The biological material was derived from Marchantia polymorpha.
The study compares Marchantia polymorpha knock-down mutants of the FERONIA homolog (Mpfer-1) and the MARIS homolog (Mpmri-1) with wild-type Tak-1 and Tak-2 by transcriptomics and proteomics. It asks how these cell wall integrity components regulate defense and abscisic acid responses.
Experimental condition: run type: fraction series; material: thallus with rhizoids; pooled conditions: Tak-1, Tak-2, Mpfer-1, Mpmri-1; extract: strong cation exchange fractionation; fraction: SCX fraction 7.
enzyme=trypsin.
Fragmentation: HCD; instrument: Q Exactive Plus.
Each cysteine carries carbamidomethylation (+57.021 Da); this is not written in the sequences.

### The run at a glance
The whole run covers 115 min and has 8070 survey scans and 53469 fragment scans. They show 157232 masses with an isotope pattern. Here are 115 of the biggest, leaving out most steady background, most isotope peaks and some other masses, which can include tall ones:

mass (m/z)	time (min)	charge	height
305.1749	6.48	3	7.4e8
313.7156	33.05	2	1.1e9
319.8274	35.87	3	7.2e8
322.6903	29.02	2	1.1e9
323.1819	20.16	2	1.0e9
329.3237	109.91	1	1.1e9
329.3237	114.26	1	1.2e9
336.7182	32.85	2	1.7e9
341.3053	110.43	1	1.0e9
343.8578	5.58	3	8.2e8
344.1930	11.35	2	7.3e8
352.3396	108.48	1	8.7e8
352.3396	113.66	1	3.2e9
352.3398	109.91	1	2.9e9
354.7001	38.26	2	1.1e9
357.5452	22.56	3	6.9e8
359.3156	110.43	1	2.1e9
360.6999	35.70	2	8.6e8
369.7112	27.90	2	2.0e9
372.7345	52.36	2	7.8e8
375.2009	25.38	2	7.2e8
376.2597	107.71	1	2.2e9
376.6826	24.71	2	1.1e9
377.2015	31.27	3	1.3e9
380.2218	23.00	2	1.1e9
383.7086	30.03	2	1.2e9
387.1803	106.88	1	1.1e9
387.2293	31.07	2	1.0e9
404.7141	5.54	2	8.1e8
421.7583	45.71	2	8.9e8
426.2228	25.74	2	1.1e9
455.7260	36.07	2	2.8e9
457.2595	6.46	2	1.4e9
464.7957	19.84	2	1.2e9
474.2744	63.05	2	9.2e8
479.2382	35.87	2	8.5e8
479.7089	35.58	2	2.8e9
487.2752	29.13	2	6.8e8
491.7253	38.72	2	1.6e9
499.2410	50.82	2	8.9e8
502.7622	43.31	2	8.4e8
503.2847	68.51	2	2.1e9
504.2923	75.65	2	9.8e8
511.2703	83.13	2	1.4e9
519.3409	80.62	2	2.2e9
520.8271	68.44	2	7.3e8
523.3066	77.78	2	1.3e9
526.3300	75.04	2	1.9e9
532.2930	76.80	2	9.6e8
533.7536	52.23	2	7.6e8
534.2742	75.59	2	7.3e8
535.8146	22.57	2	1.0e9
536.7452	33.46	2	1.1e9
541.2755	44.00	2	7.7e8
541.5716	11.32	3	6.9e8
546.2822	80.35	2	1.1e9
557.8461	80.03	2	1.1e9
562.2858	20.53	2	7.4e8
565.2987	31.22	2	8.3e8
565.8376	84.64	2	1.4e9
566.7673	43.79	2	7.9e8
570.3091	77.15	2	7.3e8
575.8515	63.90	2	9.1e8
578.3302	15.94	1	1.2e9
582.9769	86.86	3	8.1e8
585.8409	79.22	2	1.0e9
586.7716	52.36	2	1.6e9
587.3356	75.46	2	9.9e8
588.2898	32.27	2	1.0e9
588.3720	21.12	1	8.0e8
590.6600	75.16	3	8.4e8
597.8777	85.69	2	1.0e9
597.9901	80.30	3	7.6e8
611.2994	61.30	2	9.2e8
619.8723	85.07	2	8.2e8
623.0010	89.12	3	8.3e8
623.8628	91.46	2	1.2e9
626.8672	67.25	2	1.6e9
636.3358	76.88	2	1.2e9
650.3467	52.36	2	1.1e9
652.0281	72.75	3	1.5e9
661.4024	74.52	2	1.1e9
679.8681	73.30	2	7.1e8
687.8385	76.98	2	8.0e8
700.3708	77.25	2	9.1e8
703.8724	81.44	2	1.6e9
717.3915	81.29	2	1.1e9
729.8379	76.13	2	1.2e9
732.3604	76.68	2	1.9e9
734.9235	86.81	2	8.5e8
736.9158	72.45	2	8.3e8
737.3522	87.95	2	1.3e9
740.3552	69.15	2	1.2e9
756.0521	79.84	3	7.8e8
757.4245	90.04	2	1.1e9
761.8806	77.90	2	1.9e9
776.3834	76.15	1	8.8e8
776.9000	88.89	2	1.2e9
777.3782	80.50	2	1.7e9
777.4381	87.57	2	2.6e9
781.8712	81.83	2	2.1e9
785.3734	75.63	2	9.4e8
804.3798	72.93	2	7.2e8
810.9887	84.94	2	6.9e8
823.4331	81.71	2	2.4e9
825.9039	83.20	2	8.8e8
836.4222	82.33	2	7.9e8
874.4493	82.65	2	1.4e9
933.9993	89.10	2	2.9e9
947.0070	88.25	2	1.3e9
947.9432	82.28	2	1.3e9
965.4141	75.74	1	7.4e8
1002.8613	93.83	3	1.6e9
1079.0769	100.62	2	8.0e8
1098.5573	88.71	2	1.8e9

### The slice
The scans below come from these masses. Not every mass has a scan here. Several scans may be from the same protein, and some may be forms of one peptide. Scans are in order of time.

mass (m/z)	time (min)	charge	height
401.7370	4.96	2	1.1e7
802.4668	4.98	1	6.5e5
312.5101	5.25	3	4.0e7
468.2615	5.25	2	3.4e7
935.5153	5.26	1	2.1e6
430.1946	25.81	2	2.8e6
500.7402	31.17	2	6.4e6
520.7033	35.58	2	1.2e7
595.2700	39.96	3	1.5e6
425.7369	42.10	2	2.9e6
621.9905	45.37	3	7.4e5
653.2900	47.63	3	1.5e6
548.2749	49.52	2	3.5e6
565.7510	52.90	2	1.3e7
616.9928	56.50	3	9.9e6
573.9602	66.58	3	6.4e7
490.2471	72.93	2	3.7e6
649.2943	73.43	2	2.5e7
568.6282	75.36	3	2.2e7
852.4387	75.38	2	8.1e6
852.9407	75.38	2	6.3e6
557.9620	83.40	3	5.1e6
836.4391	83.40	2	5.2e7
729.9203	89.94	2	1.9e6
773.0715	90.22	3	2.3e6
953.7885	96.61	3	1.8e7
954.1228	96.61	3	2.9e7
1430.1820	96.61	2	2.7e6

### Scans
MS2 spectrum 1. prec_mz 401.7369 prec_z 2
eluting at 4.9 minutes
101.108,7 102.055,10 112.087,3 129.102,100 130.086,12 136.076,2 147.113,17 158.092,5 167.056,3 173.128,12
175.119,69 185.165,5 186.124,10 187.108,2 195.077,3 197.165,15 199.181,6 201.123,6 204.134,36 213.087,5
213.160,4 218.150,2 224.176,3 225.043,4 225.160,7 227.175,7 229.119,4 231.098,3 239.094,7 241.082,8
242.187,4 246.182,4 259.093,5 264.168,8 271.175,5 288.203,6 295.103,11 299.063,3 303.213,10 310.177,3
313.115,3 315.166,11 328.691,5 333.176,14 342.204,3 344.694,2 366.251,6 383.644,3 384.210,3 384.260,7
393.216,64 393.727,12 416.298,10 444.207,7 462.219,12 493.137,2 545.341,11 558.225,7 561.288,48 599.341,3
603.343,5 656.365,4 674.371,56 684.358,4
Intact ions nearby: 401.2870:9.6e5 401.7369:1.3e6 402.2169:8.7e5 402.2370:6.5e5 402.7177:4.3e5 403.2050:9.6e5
Likeliest peptide: KLVEEGK
P(correct): 99%
Next best: n/a
From: NADP-dependent oxidoreductase domain-containing protein (AXG93_2789s1170, A0A176W814)
Ion assignments: 147.113 y1, 204.134 y2, 333.176 y3, 462.219 y4, 561.288 y5, 674.371 y6, 242.187 b2, 599.341 b5, 656.365 b6, 129.102 y1-H2O, 130.086 y1-NH3, 186.124 y2-H2O, 187.108 y2-NH3, 315.166 y3-H2O, 444.207 y4-H2O, 224.176 b2-H2O, 225.160 b2-NH3, 101.108 a1, 185.165 int. LV-CO, 201.123 int. VE-CO, 213.160 int. LV, 229.119 int. VE, 231.098 int. EE-CO, 241.082 int. EE-H2O, 259.093 int. EE, 342.204 int. LVE, 102.055 Imm-E

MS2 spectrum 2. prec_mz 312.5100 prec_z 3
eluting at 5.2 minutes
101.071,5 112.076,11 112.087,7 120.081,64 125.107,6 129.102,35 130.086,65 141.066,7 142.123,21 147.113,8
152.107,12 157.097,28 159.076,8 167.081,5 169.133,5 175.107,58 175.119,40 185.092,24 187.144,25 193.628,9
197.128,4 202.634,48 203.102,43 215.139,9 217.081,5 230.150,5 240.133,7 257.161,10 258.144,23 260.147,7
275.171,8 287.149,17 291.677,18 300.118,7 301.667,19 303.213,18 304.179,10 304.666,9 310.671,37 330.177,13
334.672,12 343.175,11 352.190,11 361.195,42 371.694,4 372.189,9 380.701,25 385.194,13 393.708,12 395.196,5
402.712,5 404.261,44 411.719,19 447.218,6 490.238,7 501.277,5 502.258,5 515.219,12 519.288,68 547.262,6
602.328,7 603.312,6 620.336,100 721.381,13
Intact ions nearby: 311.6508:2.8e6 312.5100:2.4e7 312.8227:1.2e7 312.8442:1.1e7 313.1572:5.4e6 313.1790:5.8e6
Likeliest peptide: LTTTDTKR
P(correct): 99%
Next best: n/a
From: MACPF domain-containing protein (Mp_3g11590, A0AAF6AZR5)
Ion assignments: 175.119 y1, 303.213 y2, 404.261 y3, 202.634 y3 2+, 519.288 y4, 260.147 y4 2+, 620.336 y5, 310.671 y5 2+, 721.381 y6, 361.195 y6 2+, 411.719 y7 2+, 215.139 b2, 193.628 y3-H2O 2+, 501.277 y4-H2O, 502.258 y4-NH3, 602.328 y5-H2O, 603.312 y5-NH3, 301.667 y5-H2O 2+, 352.190 y6-H2O 2+, 402.712 y7-H2O 2+, 197.128 b2-H2O, 187.144 a2, 175.107 int. TT-CO, 185.092 int. TT-H2O, 203.102 int. TT, 217.081 int. TD, 230.150 int. TK, 112.087 Imm-R-NH3

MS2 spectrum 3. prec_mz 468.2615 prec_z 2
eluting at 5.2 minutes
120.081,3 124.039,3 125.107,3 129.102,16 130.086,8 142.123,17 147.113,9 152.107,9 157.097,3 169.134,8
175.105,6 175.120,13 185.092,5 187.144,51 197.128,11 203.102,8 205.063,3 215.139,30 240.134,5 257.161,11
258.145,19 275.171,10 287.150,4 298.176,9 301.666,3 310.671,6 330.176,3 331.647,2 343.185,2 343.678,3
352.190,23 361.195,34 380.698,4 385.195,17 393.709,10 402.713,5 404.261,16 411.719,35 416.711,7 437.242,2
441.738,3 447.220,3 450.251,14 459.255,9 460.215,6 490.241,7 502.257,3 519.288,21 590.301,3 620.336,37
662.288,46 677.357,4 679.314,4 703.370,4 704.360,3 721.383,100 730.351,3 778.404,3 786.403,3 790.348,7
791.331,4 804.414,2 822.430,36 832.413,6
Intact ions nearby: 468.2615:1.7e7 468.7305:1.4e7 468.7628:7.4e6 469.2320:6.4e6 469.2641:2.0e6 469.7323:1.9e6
Same neutral mass as scan 2, in a different charge state and at about the same time. Recurring here: that scan's y1, y3, y4, y5, y5 2+, y6, y6 2+ and y7 2+.
Likeliest peptide: LTTTDTKR
P(correct): 99%
Next best: n/a
From: MACPF domain-containing protein (Mp_3g11590, A0AAF6AZR5)
Ion assignments: 175.120 y1, 404.261 y3, 519.288 y4, 620.336 y5, 310.671 y5 2+, 721.383 y6, 361.195 y6 2+, 822.430 y7, 411.719 y7 2+, 215.139 b2, 502.257 y4-NH3, 301.666 y5-H2O 2+, 703.370 y6-H2O, 704.360 y6-NH3, 352.190 y6-H2O 2+, 804.414 y7-H2O, 402.713 y7-H2O 2+, 197.128 b2-H2O, 298.176 b3-H2O, 187.144 a2, 459.255 precursor-H2O 2+, 185.092 int. TT-H2O, 203.102 int. TT
Likely interfering peptide: FRADGDQK (2+, m/z 468.73): 147.113 y1, 275.171 y2, 447.220 y4, 490.241 b4, 662.288 b6, 790.348 b7

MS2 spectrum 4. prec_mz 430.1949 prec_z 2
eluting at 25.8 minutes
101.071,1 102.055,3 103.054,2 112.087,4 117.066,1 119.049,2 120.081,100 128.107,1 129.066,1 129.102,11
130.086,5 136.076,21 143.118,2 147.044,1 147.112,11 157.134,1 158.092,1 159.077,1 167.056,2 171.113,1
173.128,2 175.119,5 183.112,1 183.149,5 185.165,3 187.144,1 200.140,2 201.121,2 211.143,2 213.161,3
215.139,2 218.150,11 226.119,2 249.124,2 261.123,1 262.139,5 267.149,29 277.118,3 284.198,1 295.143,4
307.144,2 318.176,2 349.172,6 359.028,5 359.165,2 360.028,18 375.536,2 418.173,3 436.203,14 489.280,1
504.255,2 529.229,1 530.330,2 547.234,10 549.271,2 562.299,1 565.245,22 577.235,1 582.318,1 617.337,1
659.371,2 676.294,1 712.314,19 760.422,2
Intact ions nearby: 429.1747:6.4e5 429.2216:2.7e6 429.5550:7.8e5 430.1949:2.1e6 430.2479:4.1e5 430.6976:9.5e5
Likeliest peptide: FFESSDK
P(correct): 99%
Next best: n/a
From: MACPF domain-containing protein (Mp_3g11590, A0AAF6AZR5)
Ion assignments: 147.112 y1, 262.139 y2, 349.172 y3, 436.203 y4, 565.245 y5, 712.314 y6, 295.143 b2, 129.102 y1-H2O, 130.086 y1-NH3, 547.234 y5-H2O, 267.149 a2, 249.124 int. FE-CO, 277.118 int. FE, 102.055 Imm-E, 120.081 Imm-F

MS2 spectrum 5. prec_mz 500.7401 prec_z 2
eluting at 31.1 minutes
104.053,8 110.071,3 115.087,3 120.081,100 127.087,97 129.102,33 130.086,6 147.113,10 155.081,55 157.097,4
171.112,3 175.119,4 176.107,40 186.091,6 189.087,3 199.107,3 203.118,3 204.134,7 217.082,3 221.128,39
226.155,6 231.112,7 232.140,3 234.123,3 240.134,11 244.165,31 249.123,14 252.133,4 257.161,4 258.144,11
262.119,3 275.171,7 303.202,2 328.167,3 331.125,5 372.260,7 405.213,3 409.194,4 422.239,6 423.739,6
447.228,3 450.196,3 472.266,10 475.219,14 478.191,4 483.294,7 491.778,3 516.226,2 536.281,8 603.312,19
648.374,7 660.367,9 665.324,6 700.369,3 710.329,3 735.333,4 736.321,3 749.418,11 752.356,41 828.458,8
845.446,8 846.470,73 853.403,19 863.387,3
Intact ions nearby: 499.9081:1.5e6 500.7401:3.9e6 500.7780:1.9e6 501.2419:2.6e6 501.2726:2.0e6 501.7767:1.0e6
Likeliest peptide: FTSENFQK
P(correct): 99%
Next best: n/a
From: NADP-dependent oxidoreductase domain-containing protein (AXG93_2789s1170, A0A176W814)
Ion assignments: 147.113 y1, 275.171 y2, 422.239 y3, 536.281 y4, 665.324 y5, 752.356 y6, 853.403 y7, 249.123 b2, 129.102 y1-H2O, 130.086 y1-NH3, 257.161 y2-H2O, 258.144 y2-NH3, 405.213 y3-NH3, 735.333 y6-NH3, 231.112 b2-H2O, 221.128 a2, 331.125 int. SEN, 478.191 int. SENF, 120.081 Imm-F

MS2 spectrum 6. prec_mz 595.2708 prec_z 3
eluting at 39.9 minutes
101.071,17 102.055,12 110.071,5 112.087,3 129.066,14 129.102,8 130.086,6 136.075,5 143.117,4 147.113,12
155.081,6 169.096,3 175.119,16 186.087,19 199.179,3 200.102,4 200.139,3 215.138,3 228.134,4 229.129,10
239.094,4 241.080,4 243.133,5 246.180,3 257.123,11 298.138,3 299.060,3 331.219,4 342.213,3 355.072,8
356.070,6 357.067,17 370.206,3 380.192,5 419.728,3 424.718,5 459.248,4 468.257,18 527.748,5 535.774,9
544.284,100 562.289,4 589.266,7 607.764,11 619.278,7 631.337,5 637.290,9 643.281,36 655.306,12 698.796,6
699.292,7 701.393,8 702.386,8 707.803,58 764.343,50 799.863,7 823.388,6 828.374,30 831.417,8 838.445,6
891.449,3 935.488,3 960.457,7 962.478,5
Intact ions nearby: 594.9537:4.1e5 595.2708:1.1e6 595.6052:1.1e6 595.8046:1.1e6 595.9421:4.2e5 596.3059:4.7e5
Likeliest peptide: GAGALEACAGYSESERR
P(correct): 99%
Next best: n/a
From: MACPF domain-containing protein (Mp_3g11590, A0AAF6AZR5)
Ion assignments: 175.119 y1, 331.219 y2, 527.748 y9 2+, 607.764 y10 2+, 643.281 y11 2+, 707.803 y12 2+, 764.343 y13 2+, 799.863 y14 2+, 828.374 y15 2+, 129.066 b2, 186.087 b3, 257.123 b4, 370.206 b5, 698.796 y12-H2O 2+, 699.292 y12-NH3 2+, 101.071 a2, 229.129 a4, 342.213 a5, 589.266 precursor-H2O 3+, 200.102 int. AGA, 215.138 int. LE-CO, 243.133 int. LE, 102.055 Imm-E, 112.087 Imm-R-NH3, 136.075 Imm-Y

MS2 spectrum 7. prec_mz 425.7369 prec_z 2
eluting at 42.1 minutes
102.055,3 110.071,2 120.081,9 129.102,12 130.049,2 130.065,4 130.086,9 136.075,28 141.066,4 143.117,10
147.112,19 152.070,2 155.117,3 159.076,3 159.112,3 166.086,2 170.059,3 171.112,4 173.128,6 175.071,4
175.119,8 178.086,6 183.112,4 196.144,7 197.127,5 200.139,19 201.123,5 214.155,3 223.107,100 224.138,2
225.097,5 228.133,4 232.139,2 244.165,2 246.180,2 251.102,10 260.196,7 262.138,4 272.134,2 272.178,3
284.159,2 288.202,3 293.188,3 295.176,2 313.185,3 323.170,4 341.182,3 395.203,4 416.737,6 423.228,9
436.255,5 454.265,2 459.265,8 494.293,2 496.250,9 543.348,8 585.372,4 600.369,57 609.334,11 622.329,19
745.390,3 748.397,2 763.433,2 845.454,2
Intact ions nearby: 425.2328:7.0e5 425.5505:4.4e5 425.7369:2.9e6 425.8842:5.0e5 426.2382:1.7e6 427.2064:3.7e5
Likeliest peptide: SYGPSVLK
P(correct): 99%
Next best: n/a
From: MACPF domain-containing protein (Mp_3g11590, A0AAF6AZR5)
Ion assignments: 147.112 y1, 260.196 y2, 543.348 y5, 272.178 y5 2+, 600.369 y6, 763.433 y7, 251.102 b2, 129.102 y1-H2O, 130.086 y1-NH3, 223.107 a2, 284.159 int. PSV, 341.182 int. GPSV, 136.075 Imm-Y

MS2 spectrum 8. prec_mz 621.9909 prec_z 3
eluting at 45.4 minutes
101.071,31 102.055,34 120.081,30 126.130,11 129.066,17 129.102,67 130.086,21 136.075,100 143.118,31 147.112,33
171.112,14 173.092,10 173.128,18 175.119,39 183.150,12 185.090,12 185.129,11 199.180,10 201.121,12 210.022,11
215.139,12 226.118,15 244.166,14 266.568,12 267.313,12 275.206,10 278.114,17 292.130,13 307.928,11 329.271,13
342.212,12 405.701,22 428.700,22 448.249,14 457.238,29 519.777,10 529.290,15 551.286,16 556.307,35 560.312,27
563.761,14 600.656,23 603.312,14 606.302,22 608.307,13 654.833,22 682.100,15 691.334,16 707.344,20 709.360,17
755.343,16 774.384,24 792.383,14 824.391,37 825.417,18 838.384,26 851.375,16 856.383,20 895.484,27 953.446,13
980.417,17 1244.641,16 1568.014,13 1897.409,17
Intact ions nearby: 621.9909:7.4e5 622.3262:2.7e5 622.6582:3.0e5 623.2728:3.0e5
Likeliest peptide: VDNKVPIEITM(+15.99)GEM(+15.99)KK
P(correct): 99%
Next best: n/a
From: NADP-dependent oxidoreductase domain-containing protein (AXG93_2789s1170, A0A176W814)
Ion assignments: 147.112 y1, 275.206 y2, 551.286 y4, 608.307 y5, 755.343 y6, 856.383 y7, 428.700 y7 2+, 606.302 y10 2+, 654.833 y11 2+, 457.238 b4, 556.307 b5, 895.484 b8, 448.249 b8 2+, 129.102 y1-H2O, 130.086 y1-NH3, 838.384 y7-H2O, 600.656 precursor-CH4SO 3+, 342.212 int. NKV, 102.055 Imm-E

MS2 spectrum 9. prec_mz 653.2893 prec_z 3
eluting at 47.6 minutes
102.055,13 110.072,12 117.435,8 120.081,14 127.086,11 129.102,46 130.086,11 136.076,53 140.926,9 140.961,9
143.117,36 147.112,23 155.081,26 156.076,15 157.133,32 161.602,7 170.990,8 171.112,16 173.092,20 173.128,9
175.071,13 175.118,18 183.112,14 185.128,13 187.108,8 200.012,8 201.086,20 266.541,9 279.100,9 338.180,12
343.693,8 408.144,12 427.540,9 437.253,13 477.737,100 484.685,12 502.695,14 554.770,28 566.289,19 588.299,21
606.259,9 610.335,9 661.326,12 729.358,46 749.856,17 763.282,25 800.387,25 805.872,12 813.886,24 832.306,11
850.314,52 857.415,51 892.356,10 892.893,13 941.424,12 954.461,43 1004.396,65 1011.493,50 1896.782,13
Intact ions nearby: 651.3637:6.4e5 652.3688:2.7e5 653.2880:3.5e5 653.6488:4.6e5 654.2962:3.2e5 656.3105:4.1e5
Likeliest peptide: SSDDRSDSPGPGAYEVYR
P(correct): 99%
Next best: n/a
From: Uncharacterized protein (AXG93_684s1270, A0A176W700)
Ion assignments: 175.118 y1, 338.180 y2, 437.253 y3, 566.289 y4, 729.358 y5, 800.387 y6, 857.415 y7, 954.461 y8, 477.737 y8 2+, 1011.493 y9, 554.770 y10 2+, 175.071 b2, 763.282 b7, 850.314 b8, 1004.396 b10, 502.695 b10 2+, 892.356 b17 2+, 832.306 b8-H2O, 606.259 b13-H2O 2+, 127.086 int. PG-CO, 155.081 int. PG, 102.055 Imm-E, 136.076 Imm-Y

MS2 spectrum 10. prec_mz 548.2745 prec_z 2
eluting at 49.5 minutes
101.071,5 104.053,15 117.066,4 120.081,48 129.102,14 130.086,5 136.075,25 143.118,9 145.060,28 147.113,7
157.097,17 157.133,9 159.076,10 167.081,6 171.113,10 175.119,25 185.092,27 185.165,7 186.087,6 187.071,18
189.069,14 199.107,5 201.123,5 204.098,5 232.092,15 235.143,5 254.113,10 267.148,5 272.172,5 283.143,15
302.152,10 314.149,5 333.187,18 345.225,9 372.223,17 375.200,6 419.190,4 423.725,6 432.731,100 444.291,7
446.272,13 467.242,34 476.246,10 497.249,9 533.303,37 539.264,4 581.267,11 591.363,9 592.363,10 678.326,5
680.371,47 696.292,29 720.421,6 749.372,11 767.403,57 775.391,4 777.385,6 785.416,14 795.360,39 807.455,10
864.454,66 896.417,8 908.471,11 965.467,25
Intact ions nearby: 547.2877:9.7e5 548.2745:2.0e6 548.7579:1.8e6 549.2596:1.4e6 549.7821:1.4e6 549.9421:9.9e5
Likeliest peptide: SGSPSFSIGTR
P(correct): 99%
Next best: n/a
From: Uncharacterized protein (AXG93_684s1270, A0A176W700)
Ion assignments: 175.119 y1, 333.187 y3, 446.272 y4, 533.303 y5, 680.371 y6, 767.403 y7, 864.454 y8, 432.731 y8 2+, 476.246 y9 2+, 145.060 b2, 232.092 b3, 375.200 y7-H2O 2+, 423.725 y8-H2O 2+, 467.242 y9-H2O 2+, 117.066 a2, 204.098 a3, 539.264 precursor-H2O 2+, 143.118 int. IG-CO, 157.097 int. SP-CO, 159.076 int. GT, 167.081 int. SP-H2O, 171.113 int. IG, 185.092 int. SP, 201.123 int. SI, 419.190 int. SPSF, 120.081 Imm-F

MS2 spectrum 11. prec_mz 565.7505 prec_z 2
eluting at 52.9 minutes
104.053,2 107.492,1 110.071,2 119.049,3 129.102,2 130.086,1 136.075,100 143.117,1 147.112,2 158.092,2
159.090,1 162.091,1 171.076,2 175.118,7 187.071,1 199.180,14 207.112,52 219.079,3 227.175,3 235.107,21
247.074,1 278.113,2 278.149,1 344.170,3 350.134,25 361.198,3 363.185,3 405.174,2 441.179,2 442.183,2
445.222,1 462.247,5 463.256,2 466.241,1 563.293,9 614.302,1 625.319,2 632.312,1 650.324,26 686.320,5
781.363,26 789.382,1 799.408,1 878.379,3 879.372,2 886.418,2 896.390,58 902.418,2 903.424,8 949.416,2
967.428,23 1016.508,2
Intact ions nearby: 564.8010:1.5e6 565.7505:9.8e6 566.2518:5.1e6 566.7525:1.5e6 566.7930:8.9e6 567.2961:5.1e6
Likeliest peptide: YADMSTTWR
P(correct): 99%
Next best: n/a
From: NADP-dependent oxidoreductase domain-containing protein (AXG93_2789s1170, A0A176W814)
Ion assignments: 175.118 y1, 361.198 y2, 462.247 y3, 563.293 y4, 650.324 y5, 781.363 y6, 896.390 y7, 967.428 y8, 235.107 b2, 350.134 b3, 158.092 y1-NH3, 344.170 y2-NH3, 445.222 y3-NH3, 632.312 y5-H2O, 878.379 y7-H2O, 879.372 y7-NH3, 949.416 y8-H2O, 207.112 a2, 187.071 int. AD, 219.079 int. MS, 247.074 int. DM, 104.053 Imm-M, 136.075 Imm-Y, 159.090 Imm-W

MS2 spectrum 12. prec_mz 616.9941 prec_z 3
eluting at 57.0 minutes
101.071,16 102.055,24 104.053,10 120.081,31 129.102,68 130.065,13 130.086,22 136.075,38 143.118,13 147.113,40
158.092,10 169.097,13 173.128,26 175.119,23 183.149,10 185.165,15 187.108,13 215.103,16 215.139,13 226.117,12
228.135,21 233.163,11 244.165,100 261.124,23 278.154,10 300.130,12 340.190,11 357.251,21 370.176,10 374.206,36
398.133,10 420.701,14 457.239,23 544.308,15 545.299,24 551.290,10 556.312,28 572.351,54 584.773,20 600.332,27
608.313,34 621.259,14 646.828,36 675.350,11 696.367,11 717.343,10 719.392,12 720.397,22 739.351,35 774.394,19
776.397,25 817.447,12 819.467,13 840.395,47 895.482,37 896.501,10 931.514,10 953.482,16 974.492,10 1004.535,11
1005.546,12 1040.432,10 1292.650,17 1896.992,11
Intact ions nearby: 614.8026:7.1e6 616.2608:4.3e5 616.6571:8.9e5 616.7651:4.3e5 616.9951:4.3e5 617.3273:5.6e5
Likeliest peptide: VDNKVPIEITMGEM(+15.99)KK isolated at M+1
P(correct): 98%
Next best: n/a
From: NADP-dependent oxidoreductase domain-containing protein (AXG93_2789s1170, A0A176W814)
Ion assignments: 147.113 y1, 551.290 y4, 608.313 y5, 739.351 y6, 370.176 y6 2+, 840.395 y7, 420.701 y7 2+, 953.482 y8, 1292.650 y11, 646.828 y11 2+, 696.367 y12 2+, 817.447 y14 2+, 215.103 b2, 457.239 b4, 556.312 b5, 895.482 b8, 129.102 y1-H2O, 130.086 y1-NH3, 544.308 y5-CH4SO, 675.350 y6-CH4SO, 776.397 y7-CH4SO, 187.108 a2, 340.190 int. PIE, 102.055 Imm-E, 104.053 Imm-M

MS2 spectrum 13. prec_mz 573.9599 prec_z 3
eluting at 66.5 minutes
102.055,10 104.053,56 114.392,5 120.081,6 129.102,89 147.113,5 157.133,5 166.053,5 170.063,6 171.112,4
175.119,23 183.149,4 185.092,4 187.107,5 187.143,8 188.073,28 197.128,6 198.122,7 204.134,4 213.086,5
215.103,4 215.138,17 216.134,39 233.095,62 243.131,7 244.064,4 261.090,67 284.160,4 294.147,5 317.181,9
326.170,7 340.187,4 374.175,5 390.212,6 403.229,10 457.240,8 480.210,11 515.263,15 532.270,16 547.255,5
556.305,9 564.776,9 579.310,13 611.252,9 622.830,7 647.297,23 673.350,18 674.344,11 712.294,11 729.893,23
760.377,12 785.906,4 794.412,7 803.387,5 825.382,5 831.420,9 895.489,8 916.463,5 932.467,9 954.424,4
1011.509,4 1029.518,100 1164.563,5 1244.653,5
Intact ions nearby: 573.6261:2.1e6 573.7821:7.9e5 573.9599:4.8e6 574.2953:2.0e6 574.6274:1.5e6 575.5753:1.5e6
Compared with scan 8, this peptide measures about 144.09 Da lighter. The peaks in common include scan 8's b4, b5, b8 and y1. Shifted by that mass: that scan's y6 to 611.252 (y5 here), y7 to 712.294 (y6 here).
Likeliest peptide: VDNKVPIEITMGEM(+15.99)K
P(correct): 99%
Next best: n/a
From: NADP-dependent oxidoreductase domain-containing protein (AXG93_2789s1170, A0A176W814)
Ion assignments: 147.113 y1, 294.147 y2, 480.210 y4, 611.252 y5, 712.294 y6, 825.382 y7, 954.424 y8, 1164.563 y10, 215.103 b2, 457.240 b4, 556.305 b5, 895.489 b8, 129.102 y1-H2O, 547.255 y5-CH4SO, 187.107 a2, 102.055 Imm-E, 104.053 Imm-M
Likely interfering peptide: MEITSKPTALDEIDR (3+, m/z 573.63): 175.119 y1, 261.090 b2, 374.175 b3, 403.229 y3, 532.270 y4, 647.297 y5, 760.377 y6, 831.420 y7, 932.467 y8, 1029.518 y9, 1244.653 y11

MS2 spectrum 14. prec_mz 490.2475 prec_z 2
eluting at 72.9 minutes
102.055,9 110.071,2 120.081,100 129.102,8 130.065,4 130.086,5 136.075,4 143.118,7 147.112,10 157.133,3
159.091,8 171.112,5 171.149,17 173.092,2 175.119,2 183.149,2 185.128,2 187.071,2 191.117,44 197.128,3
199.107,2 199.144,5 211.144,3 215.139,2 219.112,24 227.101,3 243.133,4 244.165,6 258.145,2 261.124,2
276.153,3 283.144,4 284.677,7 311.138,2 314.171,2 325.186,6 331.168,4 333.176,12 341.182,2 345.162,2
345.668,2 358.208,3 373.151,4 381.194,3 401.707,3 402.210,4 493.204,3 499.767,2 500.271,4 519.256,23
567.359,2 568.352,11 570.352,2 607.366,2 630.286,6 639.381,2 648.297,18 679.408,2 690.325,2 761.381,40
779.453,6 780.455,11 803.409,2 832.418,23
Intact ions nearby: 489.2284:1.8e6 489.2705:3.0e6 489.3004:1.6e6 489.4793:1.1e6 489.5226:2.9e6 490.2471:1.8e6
Likeliest peptide: FAIEWGEK
P(correct): 99%
Next best: n/a
From: NADP-dependent oxidoreductase domain-containing protein (AXG93_2789s1170, A0A176W814)
Ion assignments: 147.112 y1, 276.153 y2, 333.176 y3, 519.256 y4, 648.297 y5, 761.381 y6, 381.194 y6 2+, 832.418 y7, 219.112 b2, 129.102 y1-H2O, 130.086 y1-NH3, 258.145 y2-H2O, 630.286 y5-H2O, 191.117 a2, 157.133 int. AI-CO, 185.128 int. AI, 187.071 int. GE, 215.139 int. IE-CO, 243.133 int. IE, 314.171 int. AIE, 373.151 int. EWG, 102.055 Imm-E, 120.081 Imm-F, 159.091 Imm-W

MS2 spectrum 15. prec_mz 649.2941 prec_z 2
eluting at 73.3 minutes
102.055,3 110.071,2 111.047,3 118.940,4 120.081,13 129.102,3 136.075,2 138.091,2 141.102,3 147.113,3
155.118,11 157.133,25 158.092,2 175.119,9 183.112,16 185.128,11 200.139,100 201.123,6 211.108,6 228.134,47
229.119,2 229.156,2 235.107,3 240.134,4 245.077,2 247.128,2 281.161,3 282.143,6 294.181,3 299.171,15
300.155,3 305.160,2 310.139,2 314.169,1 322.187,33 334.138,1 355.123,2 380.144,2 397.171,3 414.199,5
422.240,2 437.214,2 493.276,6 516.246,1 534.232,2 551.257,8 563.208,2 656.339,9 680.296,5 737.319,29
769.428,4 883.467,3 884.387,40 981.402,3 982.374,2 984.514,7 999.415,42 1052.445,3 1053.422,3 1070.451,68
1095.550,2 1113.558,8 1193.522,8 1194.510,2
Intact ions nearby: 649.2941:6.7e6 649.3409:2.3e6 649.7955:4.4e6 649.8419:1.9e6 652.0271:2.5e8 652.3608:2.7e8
Likeliest peptide: NLADFGENDFR
P(correct): 99%
Next best: n/a
From: NADP-dependent oxidoreductase domain-containing protein (AXG93_2789s1170, A0A176W814)
Ion assignments: 175.119 y1, 322.187 y2, 437.214 y3, 551.257 y4, 680.296 y5, 737.319 y6, 884.387 y7, 999.415 y8, 1070.451 y9, 228.134 b2, 299.171 b3, 414.199 b4, 158.092 y1-NH3, 305.160 y2-NH3, 534.232 y4-NH3, 981.402 y8-H2O, 1052.445 y9-H2O, 1053.422 y9-NH3, 211.108 b2-NH3, 281.161 b3-H2O, 282.143 b3-NH3, 397.171 b4-NH3, 200.139 a2, 300.155 int. LAD, 334.138 int. ADF, 102.055 Imm-E, 120.081 Imm-F
Likely interfering peptide: AIETNLYAQFK (2+, m/z 649.34): 147.113 y1, 185.128 b2, 294.181 y2, 314.169 b3, 422.240 y3, 493.276 y4, 656.339 y5, 769.428 y6, 883.467 y7, 984.514 y8, 1113.558 y9

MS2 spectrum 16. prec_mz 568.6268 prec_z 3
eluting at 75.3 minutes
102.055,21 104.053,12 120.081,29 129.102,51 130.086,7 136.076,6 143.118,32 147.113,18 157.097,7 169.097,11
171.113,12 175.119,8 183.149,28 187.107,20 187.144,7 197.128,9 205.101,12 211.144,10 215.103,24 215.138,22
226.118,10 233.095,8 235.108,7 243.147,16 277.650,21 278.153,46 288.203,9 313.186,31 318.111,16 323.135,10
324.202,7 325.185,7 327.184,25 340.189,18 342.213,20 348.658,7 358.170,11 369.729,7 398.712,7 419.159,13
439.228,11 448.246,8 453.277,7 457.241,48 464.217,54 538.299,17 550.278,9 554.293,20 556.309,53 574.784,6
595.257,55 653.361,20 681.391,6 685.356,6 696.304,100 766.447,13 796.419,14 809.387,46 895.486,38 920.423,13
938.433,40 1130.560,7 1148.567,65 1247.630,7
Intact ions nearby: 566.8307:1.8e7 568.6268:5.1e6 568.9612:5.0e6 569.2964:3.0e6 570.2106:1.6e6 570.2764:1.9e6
Relative to scan 13, this peptide measures about 16.00 Da lighter. Recurring here: scan 13's b2, b4, b5, b8 and y1. Moved by the same mass: that scan's y2 to 278.153, y4 to 464.217, y5 to 595.257, y6 to 696.304, y7 to 809.387.
Likeliest peptide: VDNKVPIEITMGEMK
P(correct): 99%
Next best: n/a
From: NADP-dependent oxidoreductase domain-containing protein (AXG93_2789s1170, A0A176W814)
Ion assignments: 147.113 y1, 278.153 y2, 464.217 y4, 595.257 y5, 696.304 y6, 348.658 y6 2+, 809.387 y7, 938.433 y8, 1148.567 y10, 574.784 y10 2+, 1247.630 y11, 215.103 b2, 457.241 b4, 556.309 b5, 653.361 b6, 327.184 b6 2+, 766.447 b7, 895.486 b8, 448.246 b8 2+, 129.102 y1-H2O, 130.086 y1-NH3, 920.423 y8-H2O, 1130.560 y10-H2O, 439.228 b4-H2O, 538.299 b5-H2O, 187.107 a2, 183.149 int. PI-CO, 187.144 int. IT-CO, 197.128 int. VP, 205.101 int. TM-CO, 211.144 int. PI, 215.138 int. IT, 233.095 int. TM, 243.147 int. NK, 318.111 int. MGE, 340.189 int. PIE, 342.213 int. NKV, 358.170 int. DNK, 419.159 int. TMGE, 685.356 int. PIEITM, 102.055 Imm-E, 104.053 Imm-M

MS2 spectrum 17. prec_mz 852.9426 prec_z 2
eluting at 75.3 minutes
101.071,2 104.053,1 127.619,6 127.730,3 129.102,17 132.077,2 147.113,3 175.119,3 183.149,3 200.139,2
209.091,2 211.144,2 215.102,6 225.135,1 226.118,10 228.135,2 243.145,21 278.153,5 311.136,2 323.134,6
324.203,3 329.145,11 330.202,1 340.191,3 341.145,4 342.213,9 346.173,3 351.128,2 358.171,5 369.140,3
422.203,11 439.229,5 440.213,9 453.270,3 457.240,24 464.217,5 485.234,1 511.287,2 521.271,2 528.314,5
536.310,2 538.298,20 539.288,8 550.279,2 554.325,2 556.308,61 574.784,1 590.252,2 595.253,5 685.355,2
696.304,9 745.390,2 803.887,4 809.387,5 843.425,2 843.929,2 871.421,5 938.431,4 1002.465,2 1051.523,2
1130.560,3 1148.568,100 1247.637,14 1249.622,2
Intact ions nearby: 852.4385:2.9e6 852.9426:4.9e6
Likeliest peptide: VDNKVPIEITMGEMK isolated at M+1
P(correct): 99%
Next best: n/a
From: NADP-dependent oxidoreductase domain-containing protein (AXG93_2789s1170, A0A176W814)
Ion assignments: 147.113 y1, 278.153 y2, 464.217 y4, 595.253 y5, 696.304 y6, 809.387 y7, 938.431 y8, 1051.523 y9, 1148.568 y10, 574.784 y10 2+, 1247.637 y11, 745.390 y13 2+, 215.102 b2, 329.145 b3, 457.240 b4, 556.308 b5, 129.102 y1-H2O, 1130.560 y10-H2O, 311.136 b3-H2O, 439.229 b4-H2O, 440.213 b4-NH3, 538.298 b5-H2O, 528.314 a5, 843.425 precursor-H2O 2+, 843.929 precursor-NH3 2+, 183.149 int. PI-CO, 211.144 int. PI, 243.145 int. NK, 342.213 int. NKV, 358.171 int. DNK, 453.270 int. PIEI, 685.355 int. PIEITM, 104.053 Imm-M

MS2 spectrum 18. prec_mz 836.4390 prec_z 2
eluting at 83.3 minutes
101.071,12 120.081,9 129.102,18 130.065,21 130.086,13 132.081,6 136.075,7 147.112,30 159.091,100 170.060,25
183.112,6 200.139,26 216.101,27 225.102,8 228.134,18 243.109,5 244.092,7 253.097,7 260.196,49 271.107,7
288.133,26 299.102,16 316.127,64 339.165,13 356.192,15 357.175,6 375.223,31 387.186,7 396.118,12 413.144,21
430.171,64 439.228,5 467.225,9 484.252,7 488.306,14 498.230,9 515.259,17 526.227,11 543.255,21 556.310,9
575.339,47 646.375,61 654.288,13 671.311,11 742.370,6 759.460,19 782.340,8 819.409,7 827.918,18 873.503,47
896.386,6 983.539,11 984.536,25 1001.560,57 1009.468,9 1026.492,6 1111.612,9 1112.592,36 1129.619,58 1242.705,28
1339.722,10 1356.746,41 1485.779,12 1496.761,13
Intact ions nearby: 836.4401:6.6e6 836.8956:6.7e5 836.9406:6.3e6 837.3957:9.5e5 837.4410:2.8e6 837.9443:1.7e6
Likeliest peptide: WENLQQNIASLDIK
P(correct): 99%
Next best: n/a
From: NADP-dependent oxidoreductase domain-containing protein (AXG93_2789s1170, A0A176W814)
Ion assignments: 147.112 y1, 260.196 y2, 375.223 y3, 488.306 y4, 575.339 y5, 646.375 y6, 759.460 y7, 873.503 y8, 1001.560 y9, 1129.619 y10, 1242.705 y11, 1356.746 y12, 1485.779 y13, 316.127 b2, 430.171 b3, 543.255 b4, 671.311 b5, 1026.492 b8, 129.102 y1-H2O, 130.086 y1-NH3, 984.536 y9-NH3, 1111.612 y10-H2O, 1112.592 y10-NH3, 556.310 y10-H2O 2+, 1339.722 y12-NH3, 413.144 b3-NH3, 526.227 b4-NH3, 654.288 b5-NH3, 782.340 b6-NH3, 896.386 b7-NH3, 1009.468 b8-NH3, 288.133 a2, 515.259 a4, 827.918 precursor-NH3 2+, 200.139 int. NL-CO, 228.134 int. NL, 243.109 int. QN, 244.092 int. EN, 339.165 int. ENL-H2O, 356.192 int. NLQ, 357.175 int. ENL, 387.186 int. ASLD, 484.252 int. NLQQ, 101.071 Imm-Q, 159.091 Imm-W

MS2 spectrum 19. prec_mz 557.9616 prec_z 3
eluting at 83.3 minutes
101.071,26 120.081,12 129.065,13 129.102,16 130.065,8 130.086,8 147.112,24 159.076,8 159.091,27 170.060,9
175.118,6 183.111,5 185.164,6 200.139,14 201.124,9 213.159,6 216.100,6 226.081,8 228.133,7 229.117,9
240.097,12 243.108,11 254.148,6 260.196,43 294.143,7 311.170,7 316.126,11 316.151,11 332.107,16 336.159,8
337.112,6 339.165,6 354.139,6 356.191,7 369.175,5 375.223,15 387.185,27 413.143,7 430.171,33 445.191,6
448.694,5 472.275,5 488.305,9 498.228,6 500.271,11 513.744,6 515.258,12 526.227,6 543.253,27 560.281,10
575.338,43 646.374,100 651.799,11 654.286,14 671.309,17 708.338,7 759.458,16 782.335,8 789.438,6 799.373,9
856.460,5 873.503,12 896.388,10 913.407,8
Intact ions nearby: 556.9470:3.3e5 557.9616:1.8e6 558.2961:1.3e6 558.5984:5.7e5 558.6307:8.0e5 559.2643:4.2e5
The same neutral mass as scan 18, in a different charge state and at about the same time. Recurring here: scan 18's y1, y2, y3, y4, y5, y6, y7 and y8.
Likeliest peptide: WENLQQNIASLDIK
P(correct): 99%
Next best: n/a
From: NADP-dependent oxidoreductase domain-containing protein (AXG93_2789s1170, A0A176W814)
Ion assignments: 147.112 y1, 260.196 y2, 375.223 y3, 488.305 y4, 575.338 y5, 646.374 y6, 759.458 y7, 873.503 y8, 316.126 b2, 430.171 b3, 543.253 b4, 671.309 b5, 799.373 b6, 913.407 b7, 129.102 y1-H2O, 130.086 y1-NH3, 413.143 b3-NH3, 526.227 b4-NH3, 654.286 b5-NH3, 782.335 b6-NH3, 896.388 b7-NH3, 515.258 a4, 159.076 int. AS, 183.111 int. SL-H2O, 200.139 int. NL-CO, 201.124 int. SL, 228.133 int. NL, 229.117 int. LD, 243.108 int. QN, 316.151 int. SLD, 356.191 int. NLQ, 387.185 int. ASLD, 101.071 Imm-Q, 159.091 Imm-W

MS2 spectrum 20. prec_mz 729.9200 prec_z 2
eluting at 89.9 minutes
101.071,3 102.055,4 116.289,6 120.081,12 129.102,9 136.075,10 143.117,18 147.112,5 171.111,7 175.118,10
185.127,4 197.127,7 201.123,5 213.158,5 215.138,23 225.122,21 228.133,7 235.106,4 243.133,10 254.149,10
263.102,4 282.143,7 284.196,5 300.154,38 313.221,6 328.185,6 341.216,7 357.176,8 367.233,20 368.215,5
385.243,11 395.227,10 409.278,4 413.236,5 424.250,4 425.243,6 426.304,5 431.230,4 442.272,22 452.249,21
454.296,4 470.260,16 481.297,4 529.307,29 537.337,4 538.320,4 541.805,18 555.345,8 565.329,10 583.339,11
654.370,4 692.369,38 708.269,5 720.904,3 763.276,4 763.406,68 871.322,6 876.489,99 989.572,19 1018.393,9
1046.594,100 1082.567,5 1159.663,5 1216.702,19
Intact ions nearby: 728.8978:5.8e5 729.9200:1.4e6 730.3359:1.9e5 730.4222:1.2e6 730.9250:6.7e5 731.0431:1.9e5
Likeliest peptide: ELGIGIIAYSPLGR
P(correct): 99%
Next best: n/a
From: NADP-dependent oxidoreductase domain-containing protein (AXG93_2789s1170, A0A176W814)
Ion assignments: 175.118 y1, 442.272 y4, 529.307 y5, 692.369 y6, 763.406 y7, 876.489 y8, 989.572 y9, 1046.594 y10, 1216.702 y12, 243.133 b2, 300.154 b3, 413.236 b4, 470.260 b5, 583.339 b6, 425.243 y4-NH3, 225.122 b2-H2O, 282.143 b3-H2O, 395.227 b4-H2O, 452.249 b5-H2O, 565.329 b6-H2O, 102.055 a1, 215.138 a2, 385.243 a4, 555.345 a6, 720.904 precursor-H2O 2+, 143.117 int. LG-CO, 171.111 int. LG, 185.127 int. IA, 228.133 int. GIG, 235.106 int. AY, 284.196 int. LGI, 341.216 int. LGIG, 136.075 Imm-Y

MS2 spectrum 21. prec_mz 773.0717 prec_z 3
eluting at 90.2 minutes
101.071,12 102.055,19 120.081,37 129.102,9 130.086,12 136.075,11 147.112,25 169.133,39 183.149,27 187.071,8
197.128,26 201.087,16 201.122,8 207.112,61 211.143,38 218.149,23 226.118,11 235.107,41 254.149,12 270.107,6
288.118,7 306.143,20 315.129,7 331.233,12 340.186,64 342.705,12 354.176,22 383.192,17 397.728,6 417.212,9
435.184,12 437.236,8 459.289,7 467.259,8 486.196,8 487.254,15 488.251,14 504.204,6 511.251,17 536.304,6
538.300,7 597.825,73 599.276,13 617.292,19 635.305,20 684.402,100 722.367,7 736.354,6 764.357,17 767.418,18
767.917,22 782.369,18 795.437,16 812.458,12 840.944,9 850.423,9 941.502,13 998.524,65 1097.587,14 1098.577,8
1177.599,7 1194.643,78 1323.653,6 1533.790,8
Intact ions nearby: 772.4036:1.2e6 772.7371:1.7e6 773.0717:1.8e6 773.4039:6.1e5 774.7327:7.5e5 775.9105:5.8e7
Likeliest peptide: unassigned

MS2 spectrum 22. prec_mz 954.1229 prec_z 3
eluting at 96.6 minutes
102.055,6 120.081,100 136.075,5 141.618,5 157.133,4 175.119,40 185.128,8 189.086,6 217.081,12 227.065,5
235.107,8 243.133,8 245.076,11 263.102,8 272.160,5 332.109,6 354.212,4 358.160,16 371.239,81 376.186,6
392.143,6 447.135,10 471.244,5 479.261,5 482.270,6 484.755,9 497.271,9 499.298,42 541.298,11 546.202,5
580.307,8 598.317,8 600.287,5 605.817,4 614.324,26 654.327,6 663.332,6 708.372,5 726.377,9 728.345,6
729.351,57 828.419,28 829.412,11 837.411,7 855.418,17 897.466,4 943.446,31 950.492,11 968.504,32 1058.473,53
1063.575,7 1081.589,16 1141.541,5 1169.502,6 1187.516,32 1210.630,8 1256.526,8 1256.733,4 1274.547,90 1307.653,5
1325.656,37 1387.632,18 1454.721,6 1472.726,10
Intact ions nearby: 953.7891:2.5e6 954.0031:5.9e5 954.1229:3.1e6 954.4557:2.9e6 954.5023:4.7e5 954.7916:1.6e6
Likeliest peptide: LASGPATQELLEDFLSEDDVDDQPVR isolated at M+1
P(correct): 99%
Next best: n/a
From: MACPF domain-containing protein (Mp_3g11590, A0AAF6AZR5)
Ion assignments: 175.119 y1, 371.239 y3, 499.298 y4, 614.324 y5, 729.351 y6, 828.419 y7, 943.446 y8, 1058.473 y9, 1187.516 y10, 1274.547 y11, 1387.632 y12, 185.128 b2, 272.160 b3, 497.271 b6, 598.317 b7, 726.377 b8, 855.418 b9, 968.504 b10, 1081.589 b11, 1210.630 b12, 1325.656 b13, 1472.726 b14, 354.212 y3-NH3, 482.270 y4-NH3, 1169.502 y10-H2O, 1256.526 y11-H2O, 479.261 b6-H2O, 580.307 b7-H2O, 708.372 b8-H2O, 837.411 b9-H2O, 950.492 b10-H2O, 1063.575 b11-H2O, 1307.653 b13-H2O, 1454.721 b14-H2O, 157.133 a2, 189.086 int. SE-CO, 217.081 int. SE, 227.065 int. ED-H2O, 235.107 int. DF-CO, 243.133 int. EL, 245.076 int. ED, 263.102 int. DF, 332.109 int. SED, 358.160 int. LED, 376.186 int. DFL, 392.143 int. EDF, 447.135 int. SEDD, 471.244 int. LLED, 102.055 Imm-E, 120.081 Imm-F

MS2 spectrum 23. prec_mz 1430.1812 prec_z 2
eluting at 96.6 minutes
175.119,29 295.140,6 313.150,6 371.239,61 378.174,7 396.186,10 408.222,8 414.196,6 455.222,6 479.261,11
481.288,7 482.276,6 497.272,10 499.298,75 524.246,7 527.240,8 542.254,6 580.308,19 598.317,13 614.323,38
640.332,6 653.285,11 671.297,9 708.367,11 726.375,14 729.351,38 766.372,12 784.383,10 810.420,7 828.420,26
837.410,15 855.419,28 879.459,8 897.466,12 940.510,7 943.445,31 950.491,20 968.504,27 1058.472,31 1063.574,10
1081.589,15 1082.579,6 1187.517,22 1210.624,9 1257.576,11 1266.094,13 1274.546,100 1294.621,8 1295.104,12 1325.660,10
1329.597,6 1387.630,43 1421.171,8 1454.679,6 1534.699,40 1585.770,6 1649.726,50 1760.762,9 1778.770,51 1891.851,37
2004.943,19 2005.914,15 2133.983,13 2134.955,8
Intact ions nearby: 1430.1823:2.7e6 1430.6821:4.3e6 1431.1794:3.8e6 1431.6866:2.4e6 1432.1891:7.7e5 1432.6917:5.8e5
Likeliest peptide: LASGPATQELLEDFLSEDDVDDQPVR
P(correct): 99%
Next best: n/a
From: MACPF domain-containing protein (Mp_3g11590, A0AAF6AZR5)
Ion assignments: 175.119 y1, 371.239 y3, 499.298 y4, 614.323 y5, 729.351 y6, 828.420 y7, 943.445 y8, 1058.472 y9, 1187.517 y10, 1274.546 y11, 1387.630 y12, 1534.699 y13, 1649.726 y14, 1778.770 y15, 1891.851 y16, 2004.943 y17, 2133.983 y18, 1266.094 y22 2+, 497.272 b6, 598.317 b7, 726.375 b8, 855.419 b9, 968.504 b10, 1081.589 b11, 1210.624 b12, 1325.660 b13, 481.288 y4-H2O, 482.276 y4-NH3, 1760.762 y15-H2O, 1257.576 y22-NH3 2+, 1329.597 y24-NH3 2+, 408.222 b5-H2O, 479.261 b6-H2O, 580.308 b7-H2O, 708.367 b8-H2O, 837.410 b9-H2O, 950.491 b10-H2O, 1063.574 b11-H2O, 940.510 a10, 1421.171 precursor-H2O 2+, 313.150 int. ASGP, 640.332 int. PATQEL

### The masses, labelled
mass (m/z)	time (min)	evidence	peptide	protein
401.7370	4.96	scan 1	KLVEEGK	NADP-dependent oxidoreductase domain-containing protein (A0A176W814)
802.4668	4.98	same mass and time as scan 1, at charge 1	KLVEEGK	NADP-dependent oxidoreductase domain-containing protein (A0A176W814)
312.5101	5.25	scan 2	LTTTDTKR	MACPF domain-containing protein (A0AAF6AZR5)
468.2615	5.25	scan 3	LTTTDTKR	MACPF domain-containing protein (A0AAF6AZR5)
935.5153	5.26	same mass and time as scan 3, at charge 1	LTTTDTKR	MACPF domain-containing protein (A0AAF6AZR5)
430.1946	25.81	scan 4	FFESSDK	MACPF domain-containing protein (A0AAF6AZR5)
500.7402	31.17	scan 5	FTSENFQK	NADP-dependent oxidoreductase domain-containing protein (A0A176W814)
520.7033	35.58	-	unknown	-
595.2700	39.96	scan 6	GAGALEACAGYSESERR	MACPF domain-containing protein (A0AAF6AZR5)
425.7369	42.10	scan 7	SYGPSVLK	MACPF domain-containing protein (A0AAF6AZR5)
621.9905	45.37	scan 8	VDNKVPIEITM(+15.99)GEM(+15.99)KK	NADP-dependent oxidoreductase domain-containing protein (A0A176W814)
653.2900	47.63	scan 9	SSDDRSDSPGPGAYEVYR	Uncharacterized protein (A0A176W700)
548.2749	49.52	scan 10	SGSPSFSIGTR	Uncharacterized protein (A0A176W700)
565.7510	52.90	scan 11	YADMSTTWR	NADP-dependent oxidoreductase domain-containing protein (A0A176W814)
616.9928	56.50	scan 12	VDNKVPIEITMGEM(+15.99)KK isolated at M+1	NADP-dependent oxidoreductase domain-containing protein (A0A176W814)
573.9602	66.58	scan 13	VDNKVPIEITMGEM(+15.99)K	NADP-dependent oxidoreductase domain-containing protein (A0A176W814)
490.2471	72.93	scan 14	FAIEWGEK	NADP-dependent oxidoreductase domain-containing protein (A0A176W814)
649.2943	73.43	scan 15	NLADFGENDFR	NADP-dependent oxidoreductase domain-containing protein (A0A176W814)
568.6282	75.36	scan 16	VDNKVPIEITMGEMK	NADP-dependent oxidoreductase domain-containing protein (A0A176W814)
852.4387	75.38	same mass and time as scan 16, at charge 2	VDNKVPIEITMGEMK	NADP-dependent oxidoreductase domain-containing protein (A0A176W814)
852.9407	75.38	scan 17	VDNKVPIEITMGEMK isolated at M+1	NADP-dependent oxidoreductase domain-containing protein (A0A176W814)
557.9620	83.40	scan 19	WENLQQNIASLDIK	NADP-dependent oxidoreductase domain-containing protein (A0A176W814)
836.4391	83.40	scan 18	WENLQQNIASLDIK	NADP-dependent oxidoreductase domain-containing protein (A0A176W814)
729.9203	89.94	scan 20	ELGIGIIAYSPLGR	NADP-dependent oxidoreductase domain-containing protein (A0A176W814)
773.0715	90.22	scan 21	unknown	-
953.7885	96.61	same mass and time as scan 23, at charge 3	LASGPATQELLEDFLSEDDVDDQPVR	MACPF domain-containing protein (A0AAF6AZR5)
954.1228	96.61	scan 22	LASGPATQELLEDFLSEDDVDDQPVR isolated at M+1	MACPF domain-containing protein (A0AAF6AZR5)
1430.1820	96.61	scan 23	LASGPATQELLEDFLSEDDVDDQPVR	MACPF domain-containing protein (A0AAF6AZR5)

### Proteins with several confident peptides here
- Scans 1, 5, 8, 11, 12, 13, 14, 15, 16, 17, 18, 19 and 20: 9 peptides of NADP-dependent oxidoreductase domain-containing protein (AXG93_2789s1170, A0A176W814). These scans cover residues 85-92, 127-148, 195-208, 215-225, 231-238, 279-292 and 315-323 of its 338 residues.
- Scans 2, 3, 4, 6, 7, 22 and 23: 5 peptides of MACPF domain-containing protein (Mp_3g11590, A0AAF6AZR5). These scans cover residues 139-145, 286-302, 307-314, 326-351 and 447-454 of its 536 residues.
- Scans 9 and 10: 2 peptides of Uncharacterized protein (AXG93_684s1270, A0A176W700). These scans cover residues 181-191 and 194-211 of its 290 residues.